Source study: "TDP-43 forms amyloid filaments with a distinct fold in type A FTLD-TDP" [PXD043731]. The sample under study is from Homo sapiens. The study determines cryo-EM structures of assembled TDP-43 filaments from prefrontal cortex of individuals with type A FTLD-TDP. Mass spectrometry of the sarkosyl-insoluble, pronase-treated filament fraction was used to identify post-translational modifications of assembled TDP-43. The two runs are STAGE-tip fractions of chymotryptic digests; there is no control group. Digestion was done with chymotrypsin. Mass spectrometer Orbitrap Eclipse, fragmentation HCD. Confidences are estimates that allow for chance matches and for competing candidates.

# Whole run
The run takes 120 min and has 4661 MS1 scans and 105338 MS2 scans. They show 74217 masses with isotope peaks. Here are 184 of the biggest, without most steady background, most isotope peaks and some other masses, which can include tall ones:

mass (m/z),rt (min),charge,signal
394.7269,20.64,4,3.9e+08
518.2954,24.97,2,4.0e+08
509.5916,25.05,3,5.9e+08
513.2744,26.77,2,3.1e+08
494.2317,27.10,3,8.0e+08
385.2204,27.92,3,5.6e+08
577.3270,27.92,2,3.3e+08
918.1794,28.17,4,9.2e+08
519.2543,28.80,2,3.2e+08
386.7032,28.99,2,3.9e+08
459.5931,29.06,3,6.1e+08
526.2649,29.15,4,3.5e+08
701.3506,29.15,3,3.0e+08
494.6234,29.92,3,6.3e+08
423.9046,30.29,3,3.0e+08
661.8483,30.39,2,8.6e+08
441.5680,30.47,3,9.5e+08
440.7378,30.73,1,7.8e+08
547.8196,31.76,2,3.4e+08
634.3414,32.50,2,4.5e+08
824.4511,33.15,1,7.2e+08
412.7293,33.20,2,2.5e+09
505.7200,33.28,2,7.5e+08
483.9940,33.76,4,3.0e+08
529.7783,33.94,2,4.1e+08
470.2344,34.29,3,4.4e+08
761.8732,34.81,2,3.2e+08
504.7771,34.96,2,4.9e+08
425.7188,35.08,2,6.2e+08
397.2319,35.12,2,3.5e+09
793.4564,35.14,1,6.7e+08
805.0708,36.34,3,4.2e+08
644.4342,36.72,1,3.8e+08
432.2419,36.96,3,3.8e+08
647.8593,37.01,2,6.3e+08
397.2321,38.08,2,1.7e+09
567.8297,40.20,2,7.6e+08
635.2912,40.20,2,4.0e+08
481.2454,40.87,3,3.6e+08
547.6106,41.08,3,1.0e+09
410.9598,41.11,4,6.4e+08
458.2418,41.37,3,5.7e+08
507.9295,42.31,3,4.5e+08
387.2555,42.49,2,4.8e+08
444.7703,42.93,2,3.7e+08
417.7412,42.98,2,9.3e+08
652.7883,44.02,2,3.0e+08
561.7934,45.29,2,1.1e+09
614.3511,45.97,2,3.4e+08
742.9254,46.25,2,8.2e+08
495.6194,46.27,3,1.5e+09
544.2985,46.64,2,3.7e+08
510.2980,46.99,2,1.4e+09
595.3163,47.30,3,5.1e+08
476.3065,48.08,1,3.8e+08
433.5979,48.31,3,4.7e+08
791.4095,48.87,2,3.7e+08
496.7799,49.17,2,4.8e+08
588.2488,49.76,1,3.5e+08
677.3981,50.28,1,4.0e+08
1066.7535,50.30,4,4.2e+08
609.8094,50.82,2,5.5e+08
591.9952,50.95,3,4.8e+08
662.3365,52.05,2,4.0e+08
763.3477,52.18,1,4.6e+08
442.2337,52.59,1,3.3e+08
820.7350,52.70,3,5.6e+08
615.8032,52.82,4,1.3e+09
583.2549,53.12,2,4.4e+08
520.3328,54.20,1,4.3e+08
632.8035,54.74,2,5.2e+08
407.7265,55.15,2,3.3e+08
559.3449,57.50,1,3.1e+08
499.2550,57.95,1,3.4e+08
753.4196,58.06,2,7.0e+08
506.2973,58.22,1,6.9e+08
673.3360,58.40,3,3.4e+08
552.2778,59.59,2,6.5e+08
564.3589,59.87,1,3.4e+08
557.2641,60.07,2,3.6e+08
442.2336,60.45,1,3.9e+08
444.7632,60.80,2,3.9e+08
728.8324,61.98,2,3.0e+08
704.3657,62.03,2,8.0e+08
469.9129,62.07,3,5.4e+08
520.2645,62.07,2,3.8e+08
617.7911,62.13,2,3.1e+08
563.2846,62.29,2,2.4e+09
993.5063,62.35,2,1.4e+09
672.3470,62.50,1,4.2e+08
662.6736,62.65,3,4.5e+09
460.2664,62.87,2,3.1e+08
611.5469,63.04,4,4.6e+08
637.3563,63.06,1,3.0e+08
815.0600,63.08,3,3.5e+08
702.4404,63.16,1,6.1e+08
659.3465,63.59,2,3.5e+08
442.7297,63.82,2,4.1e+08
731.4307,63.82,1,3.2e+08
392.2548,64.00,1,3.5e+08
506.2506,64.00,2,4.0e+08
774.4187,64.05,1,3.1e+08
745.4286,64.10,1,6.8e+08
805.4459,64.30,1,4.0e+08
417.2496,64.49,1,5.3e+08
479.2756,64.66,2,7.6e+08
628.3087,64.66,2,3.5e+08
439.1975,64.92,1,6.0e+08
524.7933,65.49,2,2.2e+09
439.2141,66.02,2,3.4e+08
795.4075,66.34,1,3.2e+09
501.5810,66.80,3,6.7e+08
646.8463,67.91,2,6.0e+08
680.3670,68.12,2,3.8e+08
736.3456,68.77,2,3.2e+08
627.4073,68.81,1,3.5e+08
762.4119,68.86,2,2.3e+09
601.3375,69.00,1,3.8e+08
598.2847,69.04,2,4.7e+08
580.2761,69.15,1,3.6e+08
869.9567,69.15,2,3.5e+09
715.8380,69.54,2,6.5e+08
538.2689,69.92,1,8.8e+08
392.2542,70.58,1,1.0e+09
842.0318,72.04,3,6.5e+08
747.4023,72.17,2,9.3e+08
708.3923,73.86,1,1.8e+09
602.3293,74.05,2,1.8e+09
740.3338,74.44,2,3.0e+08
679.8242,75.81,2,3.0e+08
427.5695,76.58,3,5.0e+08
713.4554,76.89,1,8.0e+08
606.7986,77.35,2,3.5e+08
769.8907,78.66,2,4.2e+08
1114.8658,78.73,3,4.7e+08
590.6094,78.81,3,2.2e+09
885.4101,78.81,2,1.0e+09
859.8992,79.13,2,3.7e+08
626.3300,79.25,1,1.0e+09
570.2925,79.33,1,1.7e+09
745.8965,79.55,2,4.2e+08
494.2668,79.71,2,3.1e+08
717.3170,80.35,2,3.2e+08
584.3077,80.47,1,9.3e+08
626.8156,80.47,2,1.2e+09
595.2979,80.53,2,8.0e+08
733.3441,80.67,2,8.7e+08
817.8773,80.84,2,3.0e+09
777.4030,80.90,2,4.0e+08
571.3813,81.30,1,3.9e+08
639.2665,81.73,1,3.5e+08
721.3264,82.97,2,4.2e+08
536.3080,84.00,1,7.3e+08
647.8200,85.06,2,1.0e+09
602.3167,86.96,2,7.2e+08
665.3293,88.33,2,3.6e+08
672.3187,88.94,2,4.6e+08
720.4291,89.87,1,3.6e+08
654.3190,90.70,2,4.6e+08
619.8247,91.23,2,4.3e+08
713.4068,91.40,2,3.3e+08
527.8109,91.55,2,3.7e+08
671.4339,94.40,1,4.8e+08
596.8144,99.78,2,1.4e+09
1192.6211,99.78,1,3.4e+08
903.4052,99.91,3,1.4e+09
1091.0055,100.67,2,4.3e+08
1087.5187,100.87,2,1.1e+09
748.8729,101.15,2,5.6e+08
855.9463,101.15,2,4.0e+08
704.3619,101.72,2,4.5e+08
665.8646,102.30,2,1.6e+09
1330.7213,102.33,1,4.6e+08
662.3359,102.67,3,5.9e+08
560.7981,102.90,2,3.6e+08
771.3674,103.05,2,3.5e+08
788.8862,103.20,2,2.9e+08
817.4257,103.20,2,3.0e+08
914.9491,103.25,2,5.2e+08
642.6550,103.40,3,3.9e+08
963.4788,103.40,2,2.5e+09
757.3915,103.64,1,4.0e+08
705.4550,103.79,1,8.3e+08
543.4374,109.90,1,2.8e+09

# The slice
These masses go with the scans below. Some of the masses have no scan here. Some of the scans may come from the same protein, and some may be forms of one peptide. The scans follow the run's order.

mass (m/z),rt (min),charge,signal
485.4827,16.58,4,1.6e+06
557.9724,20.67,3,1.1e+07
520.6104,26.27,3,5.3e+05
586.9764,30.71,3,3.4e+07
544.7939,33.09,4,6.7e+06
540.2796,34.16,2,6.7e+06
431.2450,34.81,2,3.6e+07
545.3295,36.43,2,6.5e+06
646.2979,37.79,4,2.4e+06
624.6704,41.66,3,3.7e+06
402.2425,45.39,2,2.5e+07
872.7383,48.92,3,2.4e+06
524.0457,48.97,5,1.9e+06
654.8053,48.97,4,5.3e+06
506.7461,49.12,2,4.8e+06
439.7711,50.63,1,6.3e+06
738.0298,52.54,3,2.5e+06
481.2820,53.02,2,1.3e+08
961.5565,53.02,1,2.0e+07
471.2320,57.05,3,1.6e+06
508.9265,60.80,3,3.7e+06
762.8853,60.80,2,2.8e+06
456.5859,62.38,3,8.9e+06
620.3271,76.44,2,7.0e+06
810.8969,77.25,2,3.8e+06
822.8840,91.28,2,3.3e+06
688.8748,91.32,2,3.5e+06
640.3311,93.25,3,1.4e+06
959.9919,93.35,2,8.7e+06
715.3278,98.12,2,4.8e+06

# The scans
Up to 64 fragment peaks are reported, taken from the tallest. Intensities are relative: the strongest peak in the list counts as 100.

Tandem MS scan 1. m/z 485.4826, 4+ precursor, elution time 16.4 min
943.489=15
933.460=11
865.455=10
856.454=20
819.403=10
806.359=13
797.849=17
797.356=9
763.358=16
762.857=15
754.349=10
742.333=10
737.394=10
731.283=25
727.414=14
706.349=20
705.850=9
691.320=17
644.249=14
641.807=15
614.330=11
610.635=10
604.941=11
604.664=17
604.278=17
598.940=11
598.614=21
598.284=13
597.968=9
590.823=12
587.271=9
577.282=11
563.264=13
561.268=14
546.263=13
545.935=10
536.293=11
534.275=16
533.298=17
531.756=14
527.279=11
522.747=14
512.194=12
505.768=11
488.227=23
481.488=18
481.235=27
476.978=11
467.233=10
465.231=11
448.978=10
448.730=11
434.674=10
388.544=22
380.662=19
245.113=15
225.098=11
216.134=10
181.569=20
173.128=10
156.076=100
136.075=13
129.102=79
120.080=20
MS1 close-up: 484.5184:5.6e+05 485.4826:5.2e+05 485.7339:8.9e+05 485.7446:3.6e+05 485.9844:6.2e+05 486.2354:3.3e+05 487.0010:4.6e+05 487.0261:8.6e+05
Candidate: KEIRSQLESHSDQNMH
Confidence: fairly high
Identified fragments: 156.076 (y1); 644.249 (y5); 731.283 (y6); 434.674 (y7 2+); 561.268 (y14 3+); 604.278 (y15 3+); 536.293 (b9 2+); 705.850 (b12 2+); 512.194 (y4-NH3); 527.279 (b9-H2O 2+); 481.235 (p-NH3 4+); 481.488 (p-NH3 4+ isotope)

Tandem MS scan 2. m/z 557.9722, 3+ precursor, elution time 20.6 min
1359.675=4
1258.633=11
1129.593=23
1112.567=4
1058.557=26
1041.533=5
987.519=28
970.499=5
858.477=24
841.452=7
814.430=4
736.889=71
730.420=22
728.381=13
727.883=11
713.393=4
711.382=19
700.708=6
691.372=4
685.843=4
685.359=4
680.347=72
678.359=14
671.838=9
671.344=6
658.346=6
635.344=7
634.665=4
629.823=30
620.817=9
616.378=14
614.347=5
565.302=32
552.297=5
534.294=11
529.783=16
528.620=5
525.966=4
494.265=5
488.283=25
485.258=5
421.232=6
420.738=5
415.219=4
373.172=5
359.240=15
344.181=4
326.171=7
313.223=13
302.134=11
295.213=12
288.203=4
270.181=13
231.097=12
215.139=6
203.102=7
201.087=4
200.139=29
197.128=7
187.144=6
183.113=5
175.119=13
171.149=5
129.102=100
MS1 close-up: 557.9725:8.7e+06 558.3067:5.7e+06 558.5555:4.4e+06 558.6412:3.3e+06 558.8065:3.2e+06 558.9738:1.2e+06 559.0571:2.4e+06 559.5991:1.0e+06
Candidate: AKLTEAAEQNKEAIR
Confidence: high
Identified fragments: 175.119 (y1); 288.203 (y2); 359.240 (y3); 488.283 (y4); 616.378 (y5); 730.420 (y6); 858.477 (y7); 987.519 (y8); 494.265 (y8 2+); 1058.557 (y9); 529.783 (y9 2+); 1129.593 (y10); 565.302 (y10 2+); 1258.633 (y11); 629.823 (y11 2+); 1359.675 (y12); 680.347 (y12 2+); 736.889 (y13 2+); 534.294 (y14 3+); 200.139 (b2); 313.223 (b3); 614.347 (b6); 814.430 (b8); 713.393 (y6-NH3); 841.452 (y7-NH3); 420.738 (y7-H2O 2+); 421.232 (y7-NH3 2+); 970.499 (y8-NH3); 485.258 (y8-H2O 2+); 1041.533 (y9-NH3); 1112.567 (y10-NH3); 620.817 (y11-H2O 2+); 671.344 (y12-H2O 2+); 671.838 (y12-NH3 2+); 727.883 (y13-H2O 2+); 728.381 (y13-NH3 2+); 183.113 (b2-NH3); 295.213 (b3-H2O); 552.297 (p-NH3 3+); 187.144 (int(LT-CO)); 197.128 (int(LT-H2O)); 201.087 (int(EA)); 203.102 (int(TE-CO)); 215.139 (int(LT)); 231.097 (int(TE)); 302.134 (int(TEA)); 326.171 (int(LTE-H2O)); 344.181 (int(LTE)); 373.172 (int(TEAA)); 415.219 (int(LTEA))

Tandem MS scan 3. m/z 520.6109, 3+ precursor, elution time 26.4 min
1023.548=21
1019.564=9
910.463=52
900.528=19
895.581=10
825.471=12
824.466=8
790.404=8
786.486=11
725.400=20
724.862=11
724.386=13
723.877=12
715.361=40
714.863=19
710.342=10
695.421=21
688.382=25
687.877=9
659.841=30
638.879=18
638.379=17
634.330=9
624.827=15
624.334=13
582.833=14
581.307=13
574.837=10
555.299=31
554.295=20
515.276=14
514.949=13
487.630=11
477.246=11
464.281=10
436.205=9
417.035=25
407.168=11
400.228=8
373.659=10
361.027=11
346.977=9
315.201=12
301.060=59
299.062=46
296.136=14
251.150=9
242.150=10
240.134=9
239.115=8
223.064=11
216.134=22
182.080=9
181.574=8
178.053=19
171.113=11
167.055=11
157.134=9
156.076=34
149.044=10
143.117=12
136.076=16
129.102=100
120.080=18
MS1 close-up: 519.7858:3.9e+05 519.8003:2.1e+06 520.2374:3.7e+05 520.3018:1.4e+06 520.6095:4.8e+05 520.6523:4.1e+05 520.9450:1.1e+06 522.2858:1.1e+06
Candidate: IQASHITVERKDY
Confidence: high
Identified fragments: 182.080 (y1); 581.307 (y4); 710.342 (y5); 910.463 (y7); 1023.548 (y8); 624.334 (y10 2+); 659.841 (y11 2+); 723.877 (y12 2+); 242.150 (b2); 714.863 (y12-H2O 2+); 715.361 (y12-NH3 2+); 296.136 (int(ASH)); 400.228 (int(RKD)); 136.076 (imm. Y)

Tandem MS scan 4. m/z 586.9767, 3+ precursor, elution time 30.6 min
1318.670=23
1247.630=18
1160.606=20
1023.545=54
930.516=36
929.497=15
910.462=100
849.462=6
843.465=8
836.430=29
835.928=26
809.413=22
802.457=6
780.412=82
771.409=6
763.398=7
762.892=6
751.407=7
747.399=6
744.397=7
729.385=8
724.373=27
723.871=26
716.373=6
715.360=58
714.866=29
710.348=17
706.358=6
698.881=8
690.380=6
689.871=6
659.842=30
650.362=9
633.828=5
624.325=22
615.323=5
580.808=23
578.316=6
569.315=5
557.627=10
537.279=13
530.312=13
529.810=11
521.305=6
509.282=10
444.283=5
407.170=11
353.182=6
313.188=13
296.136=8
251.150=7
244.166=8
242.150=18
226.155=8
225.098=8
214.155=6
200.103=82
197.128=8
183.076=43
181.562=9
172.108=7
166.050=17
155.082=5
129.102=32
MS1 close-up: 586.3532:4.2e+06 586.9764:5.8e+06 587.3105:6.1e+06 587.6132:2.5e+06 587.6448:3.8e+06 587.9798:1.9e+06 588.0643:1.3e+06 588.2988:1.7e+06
Compared with scan 3, this peptide measures about 199.10 Da heavier. Shared peaks include that scan's y5, y7, y8, y10 2+, y11 2+ and y12 2+.
Candidate: AQIQASHITVERKDY
Confidence: high
Identified fragments: 710.348 (y5); 809.413 (y6); 910.462 (y7); 1023.545 (y8); 1160.606 (y9); 580.808 (y9 2+); 1247.630 (y10); 624.325 (y10 2+); 1318.670 (y11); 659.842 (y11 2+); 723.871 (y12 2+); 780.412 (y13 2+); 200.103 (b2); 313.188 (b3); 849.462 (b8); 615.323 (y10-H2O 2+); 714.866 (y12-H2O 2+); 715.360 (y12-NH3 2+); 771.409 (y13-H2O 2+); 835.928 (y14-NH3 2+); 183.076 (b2-NH3); 172.108 (a2); 214.155 (int(QI-CO)); 225.098 (int(SH)); 242.150 (int(QI)); 251.150 (int(HI)); 296.136 (int(ASH)); 724.373 (y12 2+ isotope); 836.430 (y14-NH3 2+ isotope)

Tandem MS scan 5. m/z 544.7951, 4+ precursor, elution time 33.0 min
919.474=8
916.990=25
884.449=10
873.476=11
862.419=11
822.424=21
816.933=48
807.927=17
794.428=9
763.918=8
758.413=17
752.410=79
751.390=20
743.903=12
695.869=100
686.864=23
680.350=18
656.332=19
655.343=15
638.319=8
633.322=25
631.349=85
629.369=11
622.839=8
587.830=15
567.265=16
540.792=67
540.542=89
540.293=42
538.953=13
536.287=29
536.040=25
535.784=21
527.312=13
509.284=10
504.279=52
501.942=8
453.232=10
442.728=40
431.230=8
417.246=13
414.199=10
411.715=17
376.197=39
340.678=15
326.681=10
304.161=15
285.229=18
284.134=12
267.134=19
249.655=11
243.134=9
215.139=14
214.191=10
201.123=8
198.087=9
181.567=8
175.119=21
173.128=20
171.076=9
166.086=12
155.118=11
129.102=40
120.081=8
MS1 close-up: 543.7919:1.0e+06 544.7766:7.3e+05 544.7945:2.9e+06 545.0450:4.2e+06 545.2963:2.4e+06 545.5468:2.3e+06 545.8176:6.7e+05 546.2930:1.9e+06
Candidate: QSKSIELESVRGTKESLER
Confidence: high
Identified fragments: 175.119 (y1); 304.161 (y2); 417.246 (y3); 504.279 (y4); 633.322 (y5); 919.474 (y8); 587.830 (y10 2+); 631.349 (y11 2+); 695.869 (y12 2+); 752.410 (y13 2+); 501.942 (y13 3+); 816.933 (y14 2+); 873.476 (y15 2+); 916.990 (y16 2+); 431.230 (b4); 622.839 (y11-NH3 2+); 686.864 (y12-H2O 2+); 743.903 (y13-NH3 2+); 807.927 (y14-H2O 2+); 198.087 (b2-H2O); 414.199 (b4-NH3); 655.343 (b6-H2O); 656.332 (b6-NH3); 763.918 (b14-NH3 2+); 540.293 (p-H2O 4+); 540.542 (p-NH3 4+); 173.128 (int(SI-CO)); 201.123 (int(SI)); 215.139 (int(IE-CO)); 243.134 (int(IE)); 540.792 (p-NH3 4+ isotope)

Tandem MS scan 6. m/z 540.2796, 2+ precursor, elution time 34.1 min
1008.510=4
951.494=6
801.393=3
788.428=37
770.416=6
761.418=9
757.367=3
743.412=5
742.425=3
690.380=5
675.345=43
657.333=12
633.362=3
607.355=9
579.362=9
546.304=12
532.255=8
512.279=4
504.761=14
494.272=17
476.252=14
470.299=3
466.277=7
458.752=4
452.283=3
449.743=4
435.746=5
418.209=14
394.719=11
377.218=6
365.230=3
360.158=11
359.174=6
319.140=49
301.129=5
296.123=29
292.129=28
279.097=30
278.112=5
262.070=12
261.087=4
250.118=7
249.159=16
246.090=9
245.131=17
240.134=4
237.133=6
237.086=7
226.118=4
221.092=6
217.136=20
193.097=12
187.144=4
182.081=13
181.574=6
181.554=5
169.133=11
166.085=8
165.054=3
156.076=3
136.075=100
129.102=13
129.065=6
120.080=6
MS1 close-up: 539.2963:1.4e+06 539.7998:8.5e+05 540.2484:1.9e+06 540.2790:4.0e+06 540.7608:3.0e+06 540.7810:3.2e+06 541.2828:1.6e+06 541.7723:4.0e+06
Candidate: AGYIEKVHY
Confidence: high
Identified fragments: 182.081 (y1); 319.140 (y2); 418.209 (y3); 546.304 (y4); 675.345 (y5); 788.428 (y6); 394.719 (y6 2+); 951.494 (y7); 476.252 (y7 2+); 1008.510 (y8); 504.761 (y8 2+); 129.065 (b2); 292.129 (b3); 761.418 (b7); 449.743 (b8 2+); 301.129 (y2-H2O); 657.333 (y5-H2O); 770.416 (y6-H2O); 743.412 (b7-H2O); 193.097 (int(GY-CO)); 221.092 (int(GY)); 237.133 (int(VH)); 365.230 (int(KVH)); 470.299 (int(IEKV)); 494.272 (int(EKVH)); 136.075 (imm. Y)

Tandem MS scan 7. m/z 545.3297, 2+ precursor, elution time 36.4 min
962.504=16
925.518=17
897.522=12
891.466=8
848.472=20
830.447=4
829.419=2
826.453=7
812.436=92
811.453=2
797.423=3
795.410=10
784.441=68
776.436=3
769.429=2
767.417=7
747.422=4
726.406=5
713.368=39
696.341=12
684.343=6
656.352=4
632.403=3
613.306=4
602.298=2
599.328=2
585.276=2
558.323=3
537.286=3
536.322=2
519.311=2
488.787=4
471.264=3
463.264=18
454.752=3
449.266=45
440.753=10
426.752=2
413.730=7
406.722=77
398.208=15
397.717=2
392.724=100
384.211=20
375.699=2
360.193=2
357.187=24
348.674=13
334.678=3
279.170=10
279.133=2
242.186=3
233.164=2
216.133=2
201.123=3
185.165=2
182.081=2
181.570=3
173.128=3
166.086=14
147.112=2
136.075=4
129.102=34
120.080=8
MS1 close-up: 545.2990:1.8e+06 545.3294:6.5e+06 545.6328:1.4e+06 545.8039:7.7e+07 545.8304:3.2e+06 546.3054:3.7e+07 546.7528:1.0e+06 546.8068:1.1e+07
Candidate: LKTDISTALK
Confidence: high
Identified fragments: 147.112 (y1); 519.311 (y5); 632.403 (y6); 747.422 (y7); 848.472 (y8); 488.787 (y9 2+); 242.186 (b2); 129.102 (y1-H2O); 406.722 (b8-H2O 2+); 463.264 (b9-H2O 2+); 536.322 (p-H2O 2+)

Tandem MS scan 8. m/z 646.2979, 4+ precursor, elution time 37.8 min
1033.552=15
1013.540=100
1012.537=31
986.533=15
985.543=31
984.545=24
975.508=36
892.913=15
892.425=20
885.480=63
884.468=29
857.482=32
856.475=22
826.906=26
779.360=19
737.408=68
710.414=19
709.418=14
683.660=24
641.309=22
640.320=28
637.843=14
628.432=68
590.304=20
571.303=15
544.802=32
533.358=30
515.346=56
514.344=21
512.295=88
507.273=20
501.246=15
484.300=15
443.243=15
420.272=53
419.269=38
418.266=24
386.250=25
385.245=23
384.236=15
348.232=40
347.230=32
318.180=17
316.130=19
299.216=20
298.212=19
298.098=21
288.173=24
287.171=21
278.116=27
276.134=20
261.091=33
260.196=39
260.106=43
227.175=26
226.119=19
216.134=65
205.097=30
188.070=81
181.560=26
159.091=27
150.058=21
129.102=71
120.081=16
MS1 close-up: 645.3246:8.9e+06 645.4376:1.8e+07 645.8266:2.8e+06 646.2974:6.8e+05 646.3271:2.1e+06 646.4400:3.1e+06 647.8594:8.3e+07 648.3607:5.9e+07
Candidate: KEIRSQLESHSDQNMHQAEEW
Confidence: fairly high
Identified fragments: 205.097 (y1); 984.545 (b8); 826.906 (b14 2+); 892.425 (b15 2+); 683.660 (b17 3+); 316.130 (y2-H2O); 159.091 (imm. W)

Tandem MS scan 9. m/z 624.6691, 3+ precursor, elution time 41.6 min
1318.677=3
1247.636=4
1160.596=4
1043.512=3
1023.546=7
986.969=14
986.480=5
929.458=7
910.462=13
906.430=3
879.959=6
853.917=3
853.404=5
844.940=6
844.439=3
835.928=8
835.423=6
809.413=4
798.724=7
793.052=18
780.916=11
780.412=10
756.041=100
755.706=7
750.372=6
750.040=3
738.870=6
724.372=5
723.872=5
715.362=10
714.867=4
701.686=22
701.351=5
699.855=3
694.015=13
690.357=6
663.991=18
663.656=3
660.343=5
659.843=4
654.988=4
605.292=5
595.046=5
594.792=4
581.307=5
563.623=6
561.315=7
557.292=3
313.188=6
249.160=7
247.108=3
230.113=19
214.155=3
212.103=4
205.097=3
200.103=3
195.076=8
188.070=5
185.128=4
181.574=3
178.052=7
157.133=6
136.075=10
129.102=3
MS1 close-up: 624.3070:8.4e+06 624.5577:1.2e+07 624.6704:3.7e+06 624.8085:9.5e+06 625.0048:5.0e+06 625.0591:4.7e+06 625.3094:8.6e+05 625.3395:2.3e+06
Relative to scan 4, the neutral mass is about 113.08 Da heavier. The peaks in common include scan 4's y7, y8, y9, y10, y11, y11 2+, y12 2+ and y13 2+. Moved by the same mass: scan 4's b2 to 313.188 (b3 here).
Candidate: LAQIQASHITVERKDY
Confidence: high
Identified fragments: 581.307 (y4); 809.413 (y6); 910.462 (y7); 1023.546 (y8); 1160.596 (y9); 1247.636 (y10); 1318.677 (y11); 659.843 (y11 2+); 723.872 (y12 2+); 780.412 (y13 2+); 844.439 (y14 2+); 879.959 (y15 2+); 185.128 (b2); 313.188 (b3); 714.867 (y12-H2O 2+); 715.362 (y12-NH3 2+); 835.928 (y14-NH3 2+); 157.133 (a2); 136.075 (imm. Y); 660.343 (y11 2+ isotope); 724.372 (y12 2+ isotope); 780.916 (y13 2+ isotope)

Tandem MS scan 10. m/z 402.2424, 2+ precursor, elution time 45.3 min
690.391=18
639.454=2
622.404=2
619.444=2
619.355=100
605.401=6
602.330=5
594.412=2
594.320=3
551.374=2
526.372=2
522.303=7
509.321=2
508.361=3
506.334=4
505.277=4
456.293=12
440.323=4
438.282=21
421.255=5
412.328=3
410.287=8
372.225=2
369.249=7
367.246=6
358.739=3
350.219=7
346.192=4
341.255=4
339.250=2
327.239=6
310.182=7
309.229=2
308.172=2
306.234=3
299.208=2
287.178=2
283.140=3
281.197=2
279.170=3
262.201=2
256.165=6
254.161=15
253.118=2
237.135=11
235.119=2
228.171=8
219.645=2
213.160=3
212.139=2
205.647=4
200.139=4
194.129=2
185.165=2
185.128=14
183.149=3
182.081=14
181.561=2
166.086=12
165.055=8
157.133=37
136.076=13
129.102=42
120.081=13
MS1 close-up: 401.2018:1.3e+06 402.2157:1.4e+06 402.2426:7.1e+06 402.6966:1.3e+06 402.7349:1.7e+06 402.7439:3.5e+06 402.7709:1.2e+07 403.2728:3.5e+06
Candidate: LAPRLAY
Confidence: high
Identified fragments: 182.081 (y1); 253.118 (y2); 522.303 (y4); 619.355 (y5); 310.182 (y5 2+); 690.391 (y6); 185.128 (b2); 438.282 (b4); 219.645 (b4 2+); 622.404 (b6); 505.277 (y4-NH3); 602.330 (y5-NH3); 421.255 (b4-NH3); 157.133 (a2); 410.287 (a4); 594.412 (a6); 254.161 (int(PR)); 367.246 (int(PRL)); 136.076 (imm. Y)

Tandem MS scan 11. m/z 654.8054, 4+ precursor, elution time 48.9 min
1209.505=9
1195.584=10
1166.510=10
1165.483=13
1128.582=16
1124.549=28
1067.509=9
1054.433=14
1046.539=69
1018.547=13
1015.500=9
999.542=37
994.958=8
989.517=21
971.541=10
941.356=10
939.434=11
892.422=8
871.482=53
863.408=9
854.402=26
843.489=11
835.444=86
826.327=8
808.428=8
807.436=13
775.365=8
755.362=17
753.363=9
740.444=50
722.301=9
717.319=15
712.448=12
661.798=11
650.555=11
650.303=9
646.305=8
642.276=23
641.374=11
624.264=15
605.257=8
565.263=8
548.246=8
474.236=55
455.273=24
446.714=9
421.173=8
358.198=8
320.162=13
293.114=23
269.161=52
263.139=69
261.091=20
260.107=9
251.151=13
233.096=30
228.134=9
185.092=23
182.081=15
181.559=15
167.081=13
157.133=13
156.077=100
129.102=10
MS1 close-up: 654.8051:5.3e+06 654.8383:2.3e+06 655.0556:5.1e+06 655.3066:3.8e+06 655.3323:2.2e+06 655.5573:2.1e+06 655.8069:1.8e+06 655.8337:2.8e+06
Candidate: EMVNHEKAQVQLDSDHLEEDIH
Confidence: fairly high
Identified fragments: 156.077 (y1); 269.161 (y2); 642.276 (y5); 755.362 (y6); 892.422 (y7); 446.714 (y7 2+); 1209.505 (y10); 605.257 (y10 2+); 661.798 (y11 2+); 775.365 (y13 2+); 261.091 (b2); 939.434 (b8); 1067.509 (b9); 251.151 (y2-H2O); 624.264 (y5-H2O); 717.319 (y12-NH3 2+); 994.958 (y17-NH3 2+); 722.301 (b6-H2O); 753.363 (b13-NH3 2+); 854.402 (b15-NH3 2+); 233.096 (a2); 650.303 (p-H2O 4+); 650.555 (p-NH3 4+)

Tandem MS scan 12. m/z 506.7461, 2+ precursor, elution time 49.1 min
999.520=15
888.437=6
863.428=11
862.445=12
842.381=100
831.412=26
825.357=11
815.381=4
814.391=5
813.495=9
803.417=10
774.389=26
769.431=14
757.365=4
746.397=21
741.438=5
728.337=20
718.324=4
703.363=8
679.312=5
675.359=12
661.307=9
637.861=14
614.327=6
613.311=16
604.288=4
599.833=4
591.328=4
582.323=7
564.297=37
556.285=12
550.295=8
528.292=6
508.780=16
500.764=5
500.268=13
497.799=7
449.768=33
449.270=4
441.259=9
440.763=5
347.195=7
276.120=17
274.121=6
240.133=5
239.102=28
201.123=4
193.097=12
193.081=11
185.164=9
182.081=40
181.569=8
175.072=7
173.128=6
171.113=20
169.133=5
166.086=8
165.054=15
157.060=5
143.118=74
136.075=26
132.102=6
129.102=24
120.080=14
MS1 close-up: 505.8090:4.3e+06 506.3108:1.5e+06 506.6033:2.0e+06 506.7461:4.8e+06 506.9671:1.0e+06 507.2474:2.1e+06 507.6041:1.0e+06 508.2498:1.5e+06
Candidate: GLNDRFAGY
Confidence: high
Identified fragments: 182.081 (y1); 239.102 (y2); 613.311 (y5); 728.337 (y6); 842.381 (y7); 171.113 (b2); 556.285 (b5); 774.389 (b7); 831.412 (b8); 825.357 (y7-NH3); 757.365 (b7-NH3); 814.391 (b8-NH3); 143.118 (a2); 528.292 (a5); 746.397 (a7); 803.417 (a8); 120.080 (imm. F); 136.075 (imm. Y)

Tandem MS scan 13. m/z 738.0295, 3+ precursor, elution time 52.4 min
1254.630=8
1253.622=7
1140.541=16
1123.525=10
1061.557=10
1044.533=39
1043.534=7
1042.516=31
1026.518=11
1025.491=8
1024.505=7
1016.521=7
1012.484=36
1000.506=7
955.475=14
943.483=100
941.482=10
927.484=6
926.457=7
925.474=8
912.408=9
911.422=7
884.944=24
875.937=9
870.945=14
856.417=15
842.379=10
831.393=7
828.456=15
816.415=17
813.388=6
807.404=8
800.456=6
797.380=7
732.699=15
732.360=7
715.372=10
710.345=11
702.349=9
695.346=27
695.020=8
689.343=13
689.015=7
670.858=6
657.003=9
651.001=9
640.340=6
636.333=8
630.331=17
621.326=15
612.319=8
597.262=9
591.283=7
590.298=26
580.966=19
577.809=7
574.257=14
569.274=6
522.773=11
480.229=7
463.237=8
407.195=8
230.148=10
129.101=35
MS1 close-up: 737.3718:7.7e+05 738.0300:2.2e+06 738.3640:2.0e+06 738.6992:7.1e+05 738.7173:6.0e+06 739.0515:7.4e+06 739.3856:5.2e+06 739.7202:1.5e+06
Candidate: SRSNEKEQLQGLNDRFAGY
Confidence: fairly high
Identified fragments: 842.379 (y7); 1012.484 (y9); 1140.541 (y10); 1253.622 (y11); 574.257 (b5); 702.349 (b6); 831.393 (b7); 480.229 (b8 2+); 1123.525 (y10-NH3); 813.388 (b7-H2O); 407.195 (b7-H2O 2+); 732.360 (p-NH3 3+); 732.699 (p-NH3 3+ isotope); 1254.630 (y11 isotope)

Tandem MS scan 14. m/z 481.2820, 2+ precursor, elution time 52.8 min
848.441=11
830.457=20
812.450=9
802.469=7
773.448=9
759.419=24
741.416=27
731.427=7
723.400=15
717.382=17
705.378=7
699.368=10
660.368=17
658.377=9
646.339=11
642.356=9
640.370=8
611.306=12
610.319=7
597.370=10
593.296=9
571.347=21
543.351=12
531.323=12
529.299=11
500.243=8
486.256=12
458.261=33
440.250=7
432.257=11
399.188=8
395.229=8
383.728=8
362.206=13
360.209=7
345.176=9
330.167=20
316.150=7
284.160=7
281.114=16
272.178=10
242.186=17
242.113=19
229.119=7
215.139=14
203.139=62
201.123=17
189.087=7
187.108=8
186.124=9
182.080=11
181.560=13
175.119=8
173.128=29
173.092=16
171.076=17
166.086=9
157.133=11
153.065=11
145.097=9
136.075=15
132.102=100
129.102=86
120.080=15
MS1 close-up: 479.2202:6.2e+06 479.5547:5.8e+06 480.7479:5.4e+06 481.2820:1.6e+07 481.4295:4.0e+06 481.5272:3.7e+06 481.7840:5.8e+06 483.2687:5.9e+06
Candidate: LKTDISTAL
Confidence: high
Identified fragments: 132.102 (y1); 203.139 (y2); 242.186 (b2); 458.261 (b4); 571.347 (b5); 658.377 (b6); 759.419 (b7); 830.457 (b8); 440.250 (b4-H2O); 640.370 (b6-H2O); 741.416 (b7-H2O); 812.450 (b8-H2O); 543.351 (a5); 731.427 (a7); 802.469 (a8); 316.150 (int(DIS)); 330.167 (int(TDI)); 345.176 (int(KTD))

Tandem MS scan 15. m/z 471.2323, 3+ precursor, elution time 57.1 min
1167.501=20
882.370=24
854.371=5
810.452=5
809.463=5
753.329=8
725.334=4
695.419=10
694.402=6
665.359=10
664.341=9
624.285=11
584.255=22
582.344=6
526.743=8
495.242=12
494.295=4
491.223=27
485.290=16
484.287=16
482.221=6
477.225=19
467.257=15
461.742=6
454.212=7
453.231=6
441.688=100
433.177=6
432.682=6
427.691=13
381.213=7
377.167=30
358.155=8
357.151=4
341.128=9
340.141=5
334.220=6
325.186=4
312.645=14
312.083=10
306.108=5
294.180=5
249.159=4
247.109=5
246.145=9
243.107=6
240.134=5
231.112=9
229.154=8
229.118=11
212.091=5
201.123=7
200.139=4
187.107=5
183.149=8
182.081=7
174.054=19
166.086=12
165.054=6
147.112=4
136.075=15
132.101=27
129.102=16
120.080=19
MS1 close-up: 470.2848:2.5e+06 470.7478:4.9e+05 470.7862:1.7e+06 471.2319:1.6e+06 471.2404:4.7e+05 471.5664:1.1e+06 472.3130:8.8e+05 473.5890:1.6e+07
Candidate: RSNHEEEVADLL
Confidence: high
Identified fragments: 132.101 (y1); 495.242 (b4); 624.285 (b5); 312.645 (b5 2+); 753.329 (b6); 377.167 (b6 2+); 882.370 (b7); 441.688 (b7 2+); 491.223 (b8 2+); 526.743 (b9 2+); 1167.501 (b10); 584.255 (b10 2+); 432.682 (b7-H2O 2+); 433.177 (b7-NH3 2+); 482.221 (b8-H2O 2+); 725.334 (a6); 854.371 (a7); 201.123 (int(EV-CO)); 229.118 (int(EV))

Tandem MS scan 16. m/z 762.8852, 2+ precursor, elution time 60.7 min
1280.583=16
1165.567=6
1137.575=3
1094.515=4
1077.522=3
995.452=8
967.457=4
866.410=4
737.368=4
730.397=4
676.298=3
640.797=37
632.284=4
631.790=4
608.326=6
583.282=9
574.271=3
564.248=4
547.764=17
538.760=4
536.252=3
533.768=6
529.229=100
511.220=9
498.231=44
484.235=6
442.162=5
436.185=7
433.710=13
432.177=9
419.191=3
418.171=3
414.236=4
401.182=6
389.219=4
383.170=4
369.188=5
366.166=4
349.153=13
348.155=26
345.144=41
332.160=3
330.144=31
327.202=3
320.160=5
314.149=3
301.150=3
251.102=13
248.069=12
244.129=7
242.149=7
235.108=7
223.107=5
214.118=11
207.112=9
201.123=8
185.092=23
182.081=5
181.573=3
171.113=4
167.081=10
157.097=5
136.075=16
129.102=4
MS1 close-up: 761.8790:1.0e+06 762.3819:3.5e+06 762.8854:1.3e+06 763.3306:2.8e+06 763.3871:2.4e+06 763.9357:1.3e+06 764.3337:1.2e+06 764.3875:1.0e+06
Relative to scan 15, the neutral mass is about 113.08 Da heavier. Shifted by that mass, divided by the ion's charge: scan 15's b4 to 608.326 (b5 here), b5 to 737.368 (b6 here), b5 2+ to 369.188 (b6 2+ here), b6 to 866.410 (b7 here), b6 2+ to 433.710 (b7 2+ here).
Candidate: LRSNHEEEVADLL
Confidence: high
Identified fragments: 608.326 (b5); 737.368 (b6); 369.188 (b6 2+); 866.410 (b7); 433.710 (b7 2+); 995.452 (b8); 498.231 (b8 2+); 1094.515 (b9); 547.764 (b9 2+); 1165.567 (b10); 583.282 (b10 2+); 1280.583 (b11); 640.797 (b11 2+); 538.760 (b9-H2O 2+); 631.790 (b11-H2O 2+); 632.284 (b11-NH3 2+); 967.457 (a8)

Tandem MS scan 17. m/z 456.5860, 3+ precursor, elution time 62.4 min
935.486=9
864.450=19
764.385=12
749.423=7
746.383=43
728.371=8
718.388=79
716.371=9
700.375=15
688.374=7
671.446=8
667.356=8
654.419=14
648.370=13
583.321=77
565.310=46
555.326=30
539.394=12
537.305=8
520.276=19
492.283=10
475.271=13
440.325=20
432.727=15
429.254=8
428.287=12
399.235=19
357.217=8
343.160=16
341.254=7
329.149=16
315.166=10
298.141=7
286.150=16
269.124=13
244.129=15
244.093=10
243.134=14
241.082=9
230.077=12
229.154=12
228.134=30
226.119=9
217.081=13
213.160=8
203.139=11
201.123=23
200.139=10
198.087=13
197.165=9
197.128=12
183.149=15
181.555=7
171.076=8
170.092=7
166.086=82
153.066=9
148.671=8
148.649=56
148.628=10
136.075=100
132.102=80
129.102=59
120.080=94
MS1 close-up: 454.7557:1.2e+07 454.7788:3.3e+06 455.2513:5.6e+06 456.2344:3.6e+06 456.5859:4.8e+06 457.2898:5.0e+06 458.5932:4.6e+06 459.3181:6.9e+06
Against scan 14, the neutral mass is about 406.19 Da heavier. Shared peaks include scan 14's y1 and y2. Shifted by that mass: scan 14's b2 to 648.370 (b5 here), b4 to 864.450 (b7 here).
Candidate: KDYLKTDISTAL
Confidence: high
Identified fragments: 132.102 (y1); 203.139 (y2); 244.129 (b2); 520.276 (b4); 648.370 (b5); 749.423 (b6); 864.450 (b7); 432.727 (b7 2+); 226.119 (b2-H2O); 492.283 (a4); 136.075 (imm. Y)

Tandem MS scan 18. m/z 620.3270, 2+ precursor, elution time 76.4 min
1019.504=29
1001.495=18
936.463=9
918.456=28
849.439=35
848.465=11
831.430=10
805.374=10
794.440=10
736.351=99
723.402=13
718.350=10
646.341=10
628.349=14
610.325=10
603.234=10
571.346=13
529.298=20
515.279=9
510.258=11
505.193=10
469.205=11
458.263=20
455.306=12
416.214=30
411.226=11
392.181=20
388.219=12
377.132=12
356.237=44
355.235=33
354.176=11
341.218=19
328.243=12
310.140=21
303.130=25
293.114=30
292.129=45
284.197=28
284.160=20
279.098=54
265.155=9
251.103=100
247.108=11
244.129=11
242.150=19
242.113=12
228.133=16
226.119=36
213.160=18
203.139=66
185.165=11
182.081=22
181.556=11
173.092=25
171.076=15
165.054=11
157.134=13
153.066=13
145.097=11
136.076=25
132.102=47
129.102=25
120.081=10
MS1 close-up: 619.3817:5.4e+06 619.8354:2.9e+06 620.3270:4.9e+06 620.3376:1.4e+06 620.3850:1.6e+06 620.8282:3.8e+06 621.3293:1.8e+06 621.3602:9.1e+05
Compared with scan 17, the neutral mass is about 128.10 Da lighter. Shared peaks include scan 17's y1 and y2. Moved by the same mass: that scan's b4 to 392.181 (b3 here), b7 to 736.351 (b6 here).
Candidate: DYLKTDISTAL
Confidence: high
Identified fragments: 132.102 (y1); 203.139 (y2); 848.465 (y8); 279.098 (b2); 392.181 (b3); 736.351 (b6); 849.439 (b7); 936.463 (b8); 831.430 (b7-H2O); 416.214 (b7-H2O 2+); 918.456 (b8-H2O); 1019.504 (b9-H2O); 510.258 (b9-H2O 2+); 251.103 (a2); 145.097 (int(TA-CO)); 173.092 (int(TA)); 458.263 (int(LKTD)); 136.076 (imm. Y)

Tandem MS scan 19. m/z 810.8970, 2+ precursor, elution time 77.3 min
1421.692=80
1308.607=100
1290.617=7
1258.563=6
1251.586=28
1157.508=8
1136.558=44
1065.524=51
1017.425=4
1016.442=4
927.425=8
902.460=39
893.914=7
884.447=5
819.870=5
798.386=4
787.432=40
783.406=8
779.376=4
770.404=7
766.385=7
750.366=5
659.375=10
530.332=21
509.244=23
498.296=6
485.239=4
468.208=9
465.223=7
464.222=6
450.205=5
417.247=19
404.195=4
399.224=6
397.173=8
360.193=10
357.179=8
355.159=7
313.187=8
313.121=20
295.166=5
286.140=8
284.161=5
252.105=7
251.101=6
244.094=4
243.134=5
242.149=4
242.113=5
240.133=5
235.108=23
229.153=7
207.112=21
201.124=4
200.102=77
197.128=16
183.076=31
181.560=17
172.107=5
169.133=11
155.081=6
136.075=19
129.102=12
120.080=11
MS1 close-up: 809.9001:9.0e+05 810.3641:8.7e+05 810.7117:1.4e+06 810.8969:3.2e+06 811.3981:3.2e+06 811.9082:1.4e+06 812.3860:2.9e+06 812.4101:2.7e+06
Candidate: AQLGDAYDQEIREL
Confidence: high
Identified fragments: 417.247 (y3); 530.332 (y4); 659.375 (y5); 787.432 (y6); 902.460 (y7); 1065.524 (y8); 1136.558 (y9); 1251.586 (y10); 1308.607 (y11); 1421.692 (y12); 200.102 (b2); 313.187 (b3); 485.239 (b5); 243.134 (y2-H2O); 770.404 (y6-NH3); 884.447 (y7-H2O); 183.076 (b2-NH3); 468.208 (b5-NH3); 172.107 (a2); 207.112 (int(AY-CO)); 235.108 (int(AY)); 242.149 (int(QL)); 244.094 (int(DQ)); 286.140 (int(LGD)); 357.179 (int(LGDA)); 136.075 (imm. Y)

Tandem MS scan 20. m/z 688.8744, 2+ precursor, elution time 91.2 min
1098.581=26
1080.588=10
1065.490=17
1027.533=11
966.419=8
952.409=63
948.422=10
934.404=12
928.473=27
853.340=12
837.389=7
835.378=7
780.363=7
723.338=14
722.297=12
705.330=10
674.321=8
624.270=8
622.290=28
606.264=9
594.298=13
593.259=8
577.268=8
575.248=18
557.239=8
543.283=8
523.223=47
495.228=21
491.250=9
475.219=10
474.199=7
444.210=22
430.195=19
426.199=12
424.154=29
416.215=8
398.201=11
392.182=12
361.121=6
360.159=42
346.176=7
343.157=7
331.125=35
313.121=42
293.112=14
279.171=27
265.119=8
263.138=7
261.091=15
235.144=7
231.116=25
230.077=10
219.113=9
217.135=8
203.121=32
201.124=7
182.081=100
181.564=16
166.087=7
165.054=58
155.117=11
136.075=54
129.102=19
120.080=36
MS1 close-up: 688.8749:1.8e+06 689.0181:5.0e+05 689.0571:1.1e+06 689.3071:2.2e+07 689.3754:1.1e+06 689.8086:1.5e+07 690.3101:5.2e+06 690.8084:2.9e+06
Candidate: KVQSLQDEVAFL
Confidence: very low
Identified fragments: 279.171 (y2); 928.473 (b8); 1027.533 (b9); 1098.581 (b10); 1080.588 (b10-H2O); 120.080 (imm. F)

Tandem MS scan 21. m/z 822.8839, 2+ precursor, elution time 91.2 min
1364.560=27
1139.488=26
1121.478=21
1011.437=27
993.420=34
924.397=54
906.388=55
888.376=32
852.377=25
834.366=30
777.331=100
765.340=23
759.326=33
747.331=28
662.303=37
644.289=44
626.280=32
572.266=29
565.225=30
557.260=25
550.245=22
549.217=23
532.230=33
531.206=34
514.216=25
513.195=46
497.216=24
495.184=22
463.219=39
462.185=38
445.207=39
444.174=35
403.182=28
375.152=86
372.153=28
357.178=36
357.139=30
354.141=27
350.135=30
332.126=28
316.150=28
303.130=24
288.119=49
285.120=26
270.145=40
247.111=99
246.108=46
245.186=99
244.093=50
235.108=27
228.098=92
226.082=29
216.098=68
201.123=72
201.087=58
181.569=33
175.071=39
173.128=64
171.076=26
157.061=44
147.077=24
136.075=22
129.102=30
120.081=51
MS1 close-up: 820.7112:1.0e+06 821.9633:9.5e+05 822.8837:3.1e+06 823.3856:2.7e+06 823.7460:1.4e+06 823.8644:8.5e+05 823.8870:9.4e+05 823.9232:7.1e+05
Candidate: SSAESSLDFSQSSSLL
Confidence: high
Identified fragments: 245.186 (y2); 175.071 (b2); 246.108 (b3); 375.152 (b4); 462.185 (b5); 549.217 (b6); 662.303 (b7); 777.331 (b8); 924.397 (b9); 1011.437 (b10); 1139.488 (b11); 157.061 (b2-H2O); 228.098 (b3-H2O); 357.139 (b4-H2O); 444.174 (b5-H2O); 531.206 (b6-H2O); 644.289 (b7-H2O); 759.326 (b8-H2O); 906.388 (b9-H2O); 993.420 (b10-H2O); 1121.478 (b11-H2O); 147.077 (a2); 173.128 (int(SL-CO)); 201.087 (int(AE)); 201.123 (int(SL)); 216.098 (int(SQ)); 235.108 (int(FS)); 285.120 (int(SQS-H2O)); 288.119 (int(SAE)); 303.130 (int(SQS)); 316.150 (int(SLD)); 332.126 (int(DFS-H2O)); 350.135 (int(DFS)); 403.182 (int(SSLD)); 463.219 (int(SLDF)); 120.081 (imm. F)

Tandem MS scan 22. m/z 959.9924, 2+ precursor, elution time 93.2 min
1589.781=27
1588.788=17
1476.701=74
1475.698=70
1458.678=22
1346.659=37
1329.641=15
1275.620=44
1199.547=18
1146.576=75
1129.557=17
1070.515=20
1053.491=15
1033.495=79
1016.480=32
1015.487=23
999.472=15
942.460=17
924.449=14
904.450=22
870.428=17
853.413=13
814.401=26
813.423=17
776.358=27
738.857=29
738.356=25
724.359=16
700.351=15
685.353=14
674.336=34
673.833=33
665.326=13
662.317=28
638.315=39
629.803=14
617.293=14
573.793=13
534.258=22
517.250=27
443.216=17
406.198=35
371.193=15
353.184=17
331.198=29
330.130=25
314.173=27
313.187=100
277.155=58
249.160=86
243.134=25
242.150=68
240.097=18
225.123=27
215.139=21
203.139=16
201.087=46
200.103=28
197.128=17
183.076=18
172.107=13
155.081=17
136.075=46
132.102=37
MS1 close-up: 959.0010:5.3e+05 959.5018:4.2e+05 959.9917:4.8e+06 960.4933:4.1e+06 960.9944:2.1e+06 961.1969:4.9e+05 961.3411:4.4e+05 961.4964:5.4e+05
Candidate: YLEQQNKEIEAEIQAL
Confidence: high
Identified fragments: 132.102 (y1); 203.139 (y2); 331.198 (y3); 277.155 (b2); 406.198 (b3); 534.258 (b4); 662.317 (b5); 776.358 (b6); 904.450 (b7); 1033.495 (b8); 517.250 (b8 2+); 1146.576 (b9); 573.793 (b9 2+); 1275.620 (b10); 638.315 (b10 2+); 1346.659 (b11); 673.833 (b11 2+); 1475.698 (b12); 738.356 (b12 2+); 1588.788 (b13); 313.187 (y3-H2O); 314.173 (y3-NH3); 1015.487 (b8-H2O); 1129.557 (b9-NH3); 629.803 (b10-NH3 2+); 1329.641 (b11-NH3); 665.326 (b11-NH3 2+); 1458.678 (b12-NH3); 249.160 (a2); 172.107 (int(QA-CO)); 183.076 (int(EA-H2O)); 200.103 (int(QA)); 201.087 (int(EA)); 215.139 (int(LE-CO)); 225.123 (int(LE-H2O)); 242.150 (int(IQ)); 243.134 (int(LE)); 330.130 (int(EAE)); 353.184 (int(LEQ-H2O)); 371.193 (int(LEQ)); 443.216 (int(EIEA)); 136.075 (imm. Y); 674.336 (b11 2+ isotope); 738.857 (b12 2+ isotope); 1476.701 (b12 isotope); 1589.781 (b13 isotope)

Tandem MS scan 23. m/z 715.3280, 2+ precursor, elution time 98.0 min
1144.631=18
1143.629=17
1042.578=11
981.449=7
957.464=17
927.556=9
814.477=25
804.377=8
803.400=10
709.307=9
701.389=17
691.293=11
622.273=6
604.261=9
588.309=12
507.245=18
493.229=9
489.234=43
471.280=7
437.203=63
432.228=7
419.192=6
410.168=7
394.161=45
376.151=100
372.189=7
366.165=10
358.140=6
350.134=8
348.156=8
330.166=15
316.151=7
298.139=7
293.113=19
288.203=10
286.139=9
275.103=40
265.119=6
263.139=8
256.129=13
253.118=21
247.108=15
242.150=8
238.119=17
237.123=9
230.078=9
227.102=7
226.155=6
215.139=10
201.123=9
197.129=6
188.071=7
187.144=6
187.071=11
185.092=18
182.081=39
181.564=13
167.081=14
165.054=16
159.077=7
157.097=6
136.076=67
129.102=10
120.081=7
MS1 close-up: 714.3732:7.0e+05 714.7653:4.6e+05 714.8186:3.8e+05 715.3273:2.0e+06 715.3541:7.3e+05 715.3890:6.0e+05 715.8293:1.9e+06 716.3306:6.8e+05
Candidate: [Acetyl]-SYTLDSLGNPSAY
Confidence: high
Identified fragments: 182.081 (y1); 253.118 (y2); 437.203 (y4); 293.113 (b2); 394.161 (b3); 507.245 (b4); 622.273 (b5); 709.307 (b6); 419.192 (y4-H2O); 275.103 (b2-H2O); 376.151 (b3-H2O); 489.234 (b4-H2O); 604.261 (b5-H2O); 691.293 (b6-H2O); 804.377 (b7-H2O); 265.119 (a2); 366.165 (a3); 157.097 (int(PS-CO)); 159.077 (int(SA)); 167.081 (int(PS-H2O)); 185.092 (int(PS)); 187.144 (int(TL-CO)); 197.129 (int(TL-H2O)); 201.123 (int(SL)); 215.139 (int(TL)); 238.119 (int(PSA-H2O)); 256.129 (int(PSA)); 298.139 (int(LDS-H2O)); 316.151 (int(LDS)); 330.166 (int(TLD)); 372.189 (int(SLGN)); 493.229 (int(YTLD)); 136.076 (imm. Y)

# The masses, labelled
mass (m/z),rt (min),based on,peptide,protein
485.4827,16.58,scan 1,KEIRSQLESHSDQNMH,NEFM
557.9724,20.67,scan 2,AKLTEAAEQNKEAIR,NEFM
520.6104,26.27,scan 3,IQASHITVERKDY,NEFM
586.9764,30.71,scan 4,AQIQASHITVERKDY,NEFM
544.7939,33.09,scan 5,QSKSIELESVRGTKESLER,NEFM
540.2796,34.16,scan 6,AGYIEKVHY,NEFM
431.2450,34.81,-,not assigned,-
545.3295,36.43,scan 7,LKTDISTALK,NEFM
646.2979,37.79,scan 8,KEIRSQLESHSDQNMHQAEEW,NEFM
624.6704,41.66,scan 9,LAQIQASHITVERKDY,NEFM
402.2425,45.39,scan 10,LAPRLAY,NEFM
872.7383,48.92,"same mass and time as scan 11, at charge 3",EMVNHEKAQVQLDSDHLEEDIH,NEFM
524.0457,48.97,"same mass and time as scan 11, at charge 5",EMVNHEKAQVQLDSDHLEEDIH,NEFM
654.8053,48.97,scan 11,EMVNHEKAQVQLDSDHLEEDIH,NEFM
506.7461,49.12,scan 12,GLNDRFAGY,NEFM
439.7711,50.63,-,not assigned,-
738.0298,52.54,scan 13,SRSNEKEQLQGLNDRFAGY,NEFM
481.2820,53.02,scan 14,LKTDISTAL,NEFM
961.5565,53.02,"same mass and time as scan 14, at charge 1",LKTDISTAL,NEFM
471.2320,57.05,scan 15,RSNHEEEVADLL,NEFM
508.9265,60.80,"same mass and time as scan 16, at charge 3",LRSNHEEEVADLL,NEFM
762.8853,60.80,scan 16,LRSNHEEEVADLL,NEFM
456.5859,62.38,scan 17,KDYLKTDISTAL,NEFM
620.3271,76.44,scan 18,DYLKTDISTAL,NEFM
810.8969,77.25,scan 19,AQLGDAYDQEIREL,NEFM
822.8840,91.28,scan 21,SSAESSLDFSQSSSLL,NEFM
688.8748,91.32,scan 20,KVQSLQDEVAFL (only a guess),"NEFM, if the peptide is right"
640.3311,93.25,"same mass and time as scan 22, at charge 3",YLEQQNKEIEAEIQAL,NEFM
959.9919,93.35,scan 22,YLEQQNKEIEAEIQAL,NEFM
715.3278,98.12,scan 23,[Acetyl]-SYTLDSLGNPSAY,NEFM

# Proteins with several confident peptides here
- Scans 1, 2, 3, 4, 5, 6, 7, 8, 9, 10, 11, 12, 13, 14, 15, 16, 17, 18, 19, 21, 22 and 23: 22 peptides of Neurofilament medium polypeptide (NEFM, P07197). These scans cover residues 2-14, 57-63, 69-84, 97-136, 144-157, 162-183, 234-291, 297-311 and 325-343 of its 916 residues. Scan 20 may belong here too.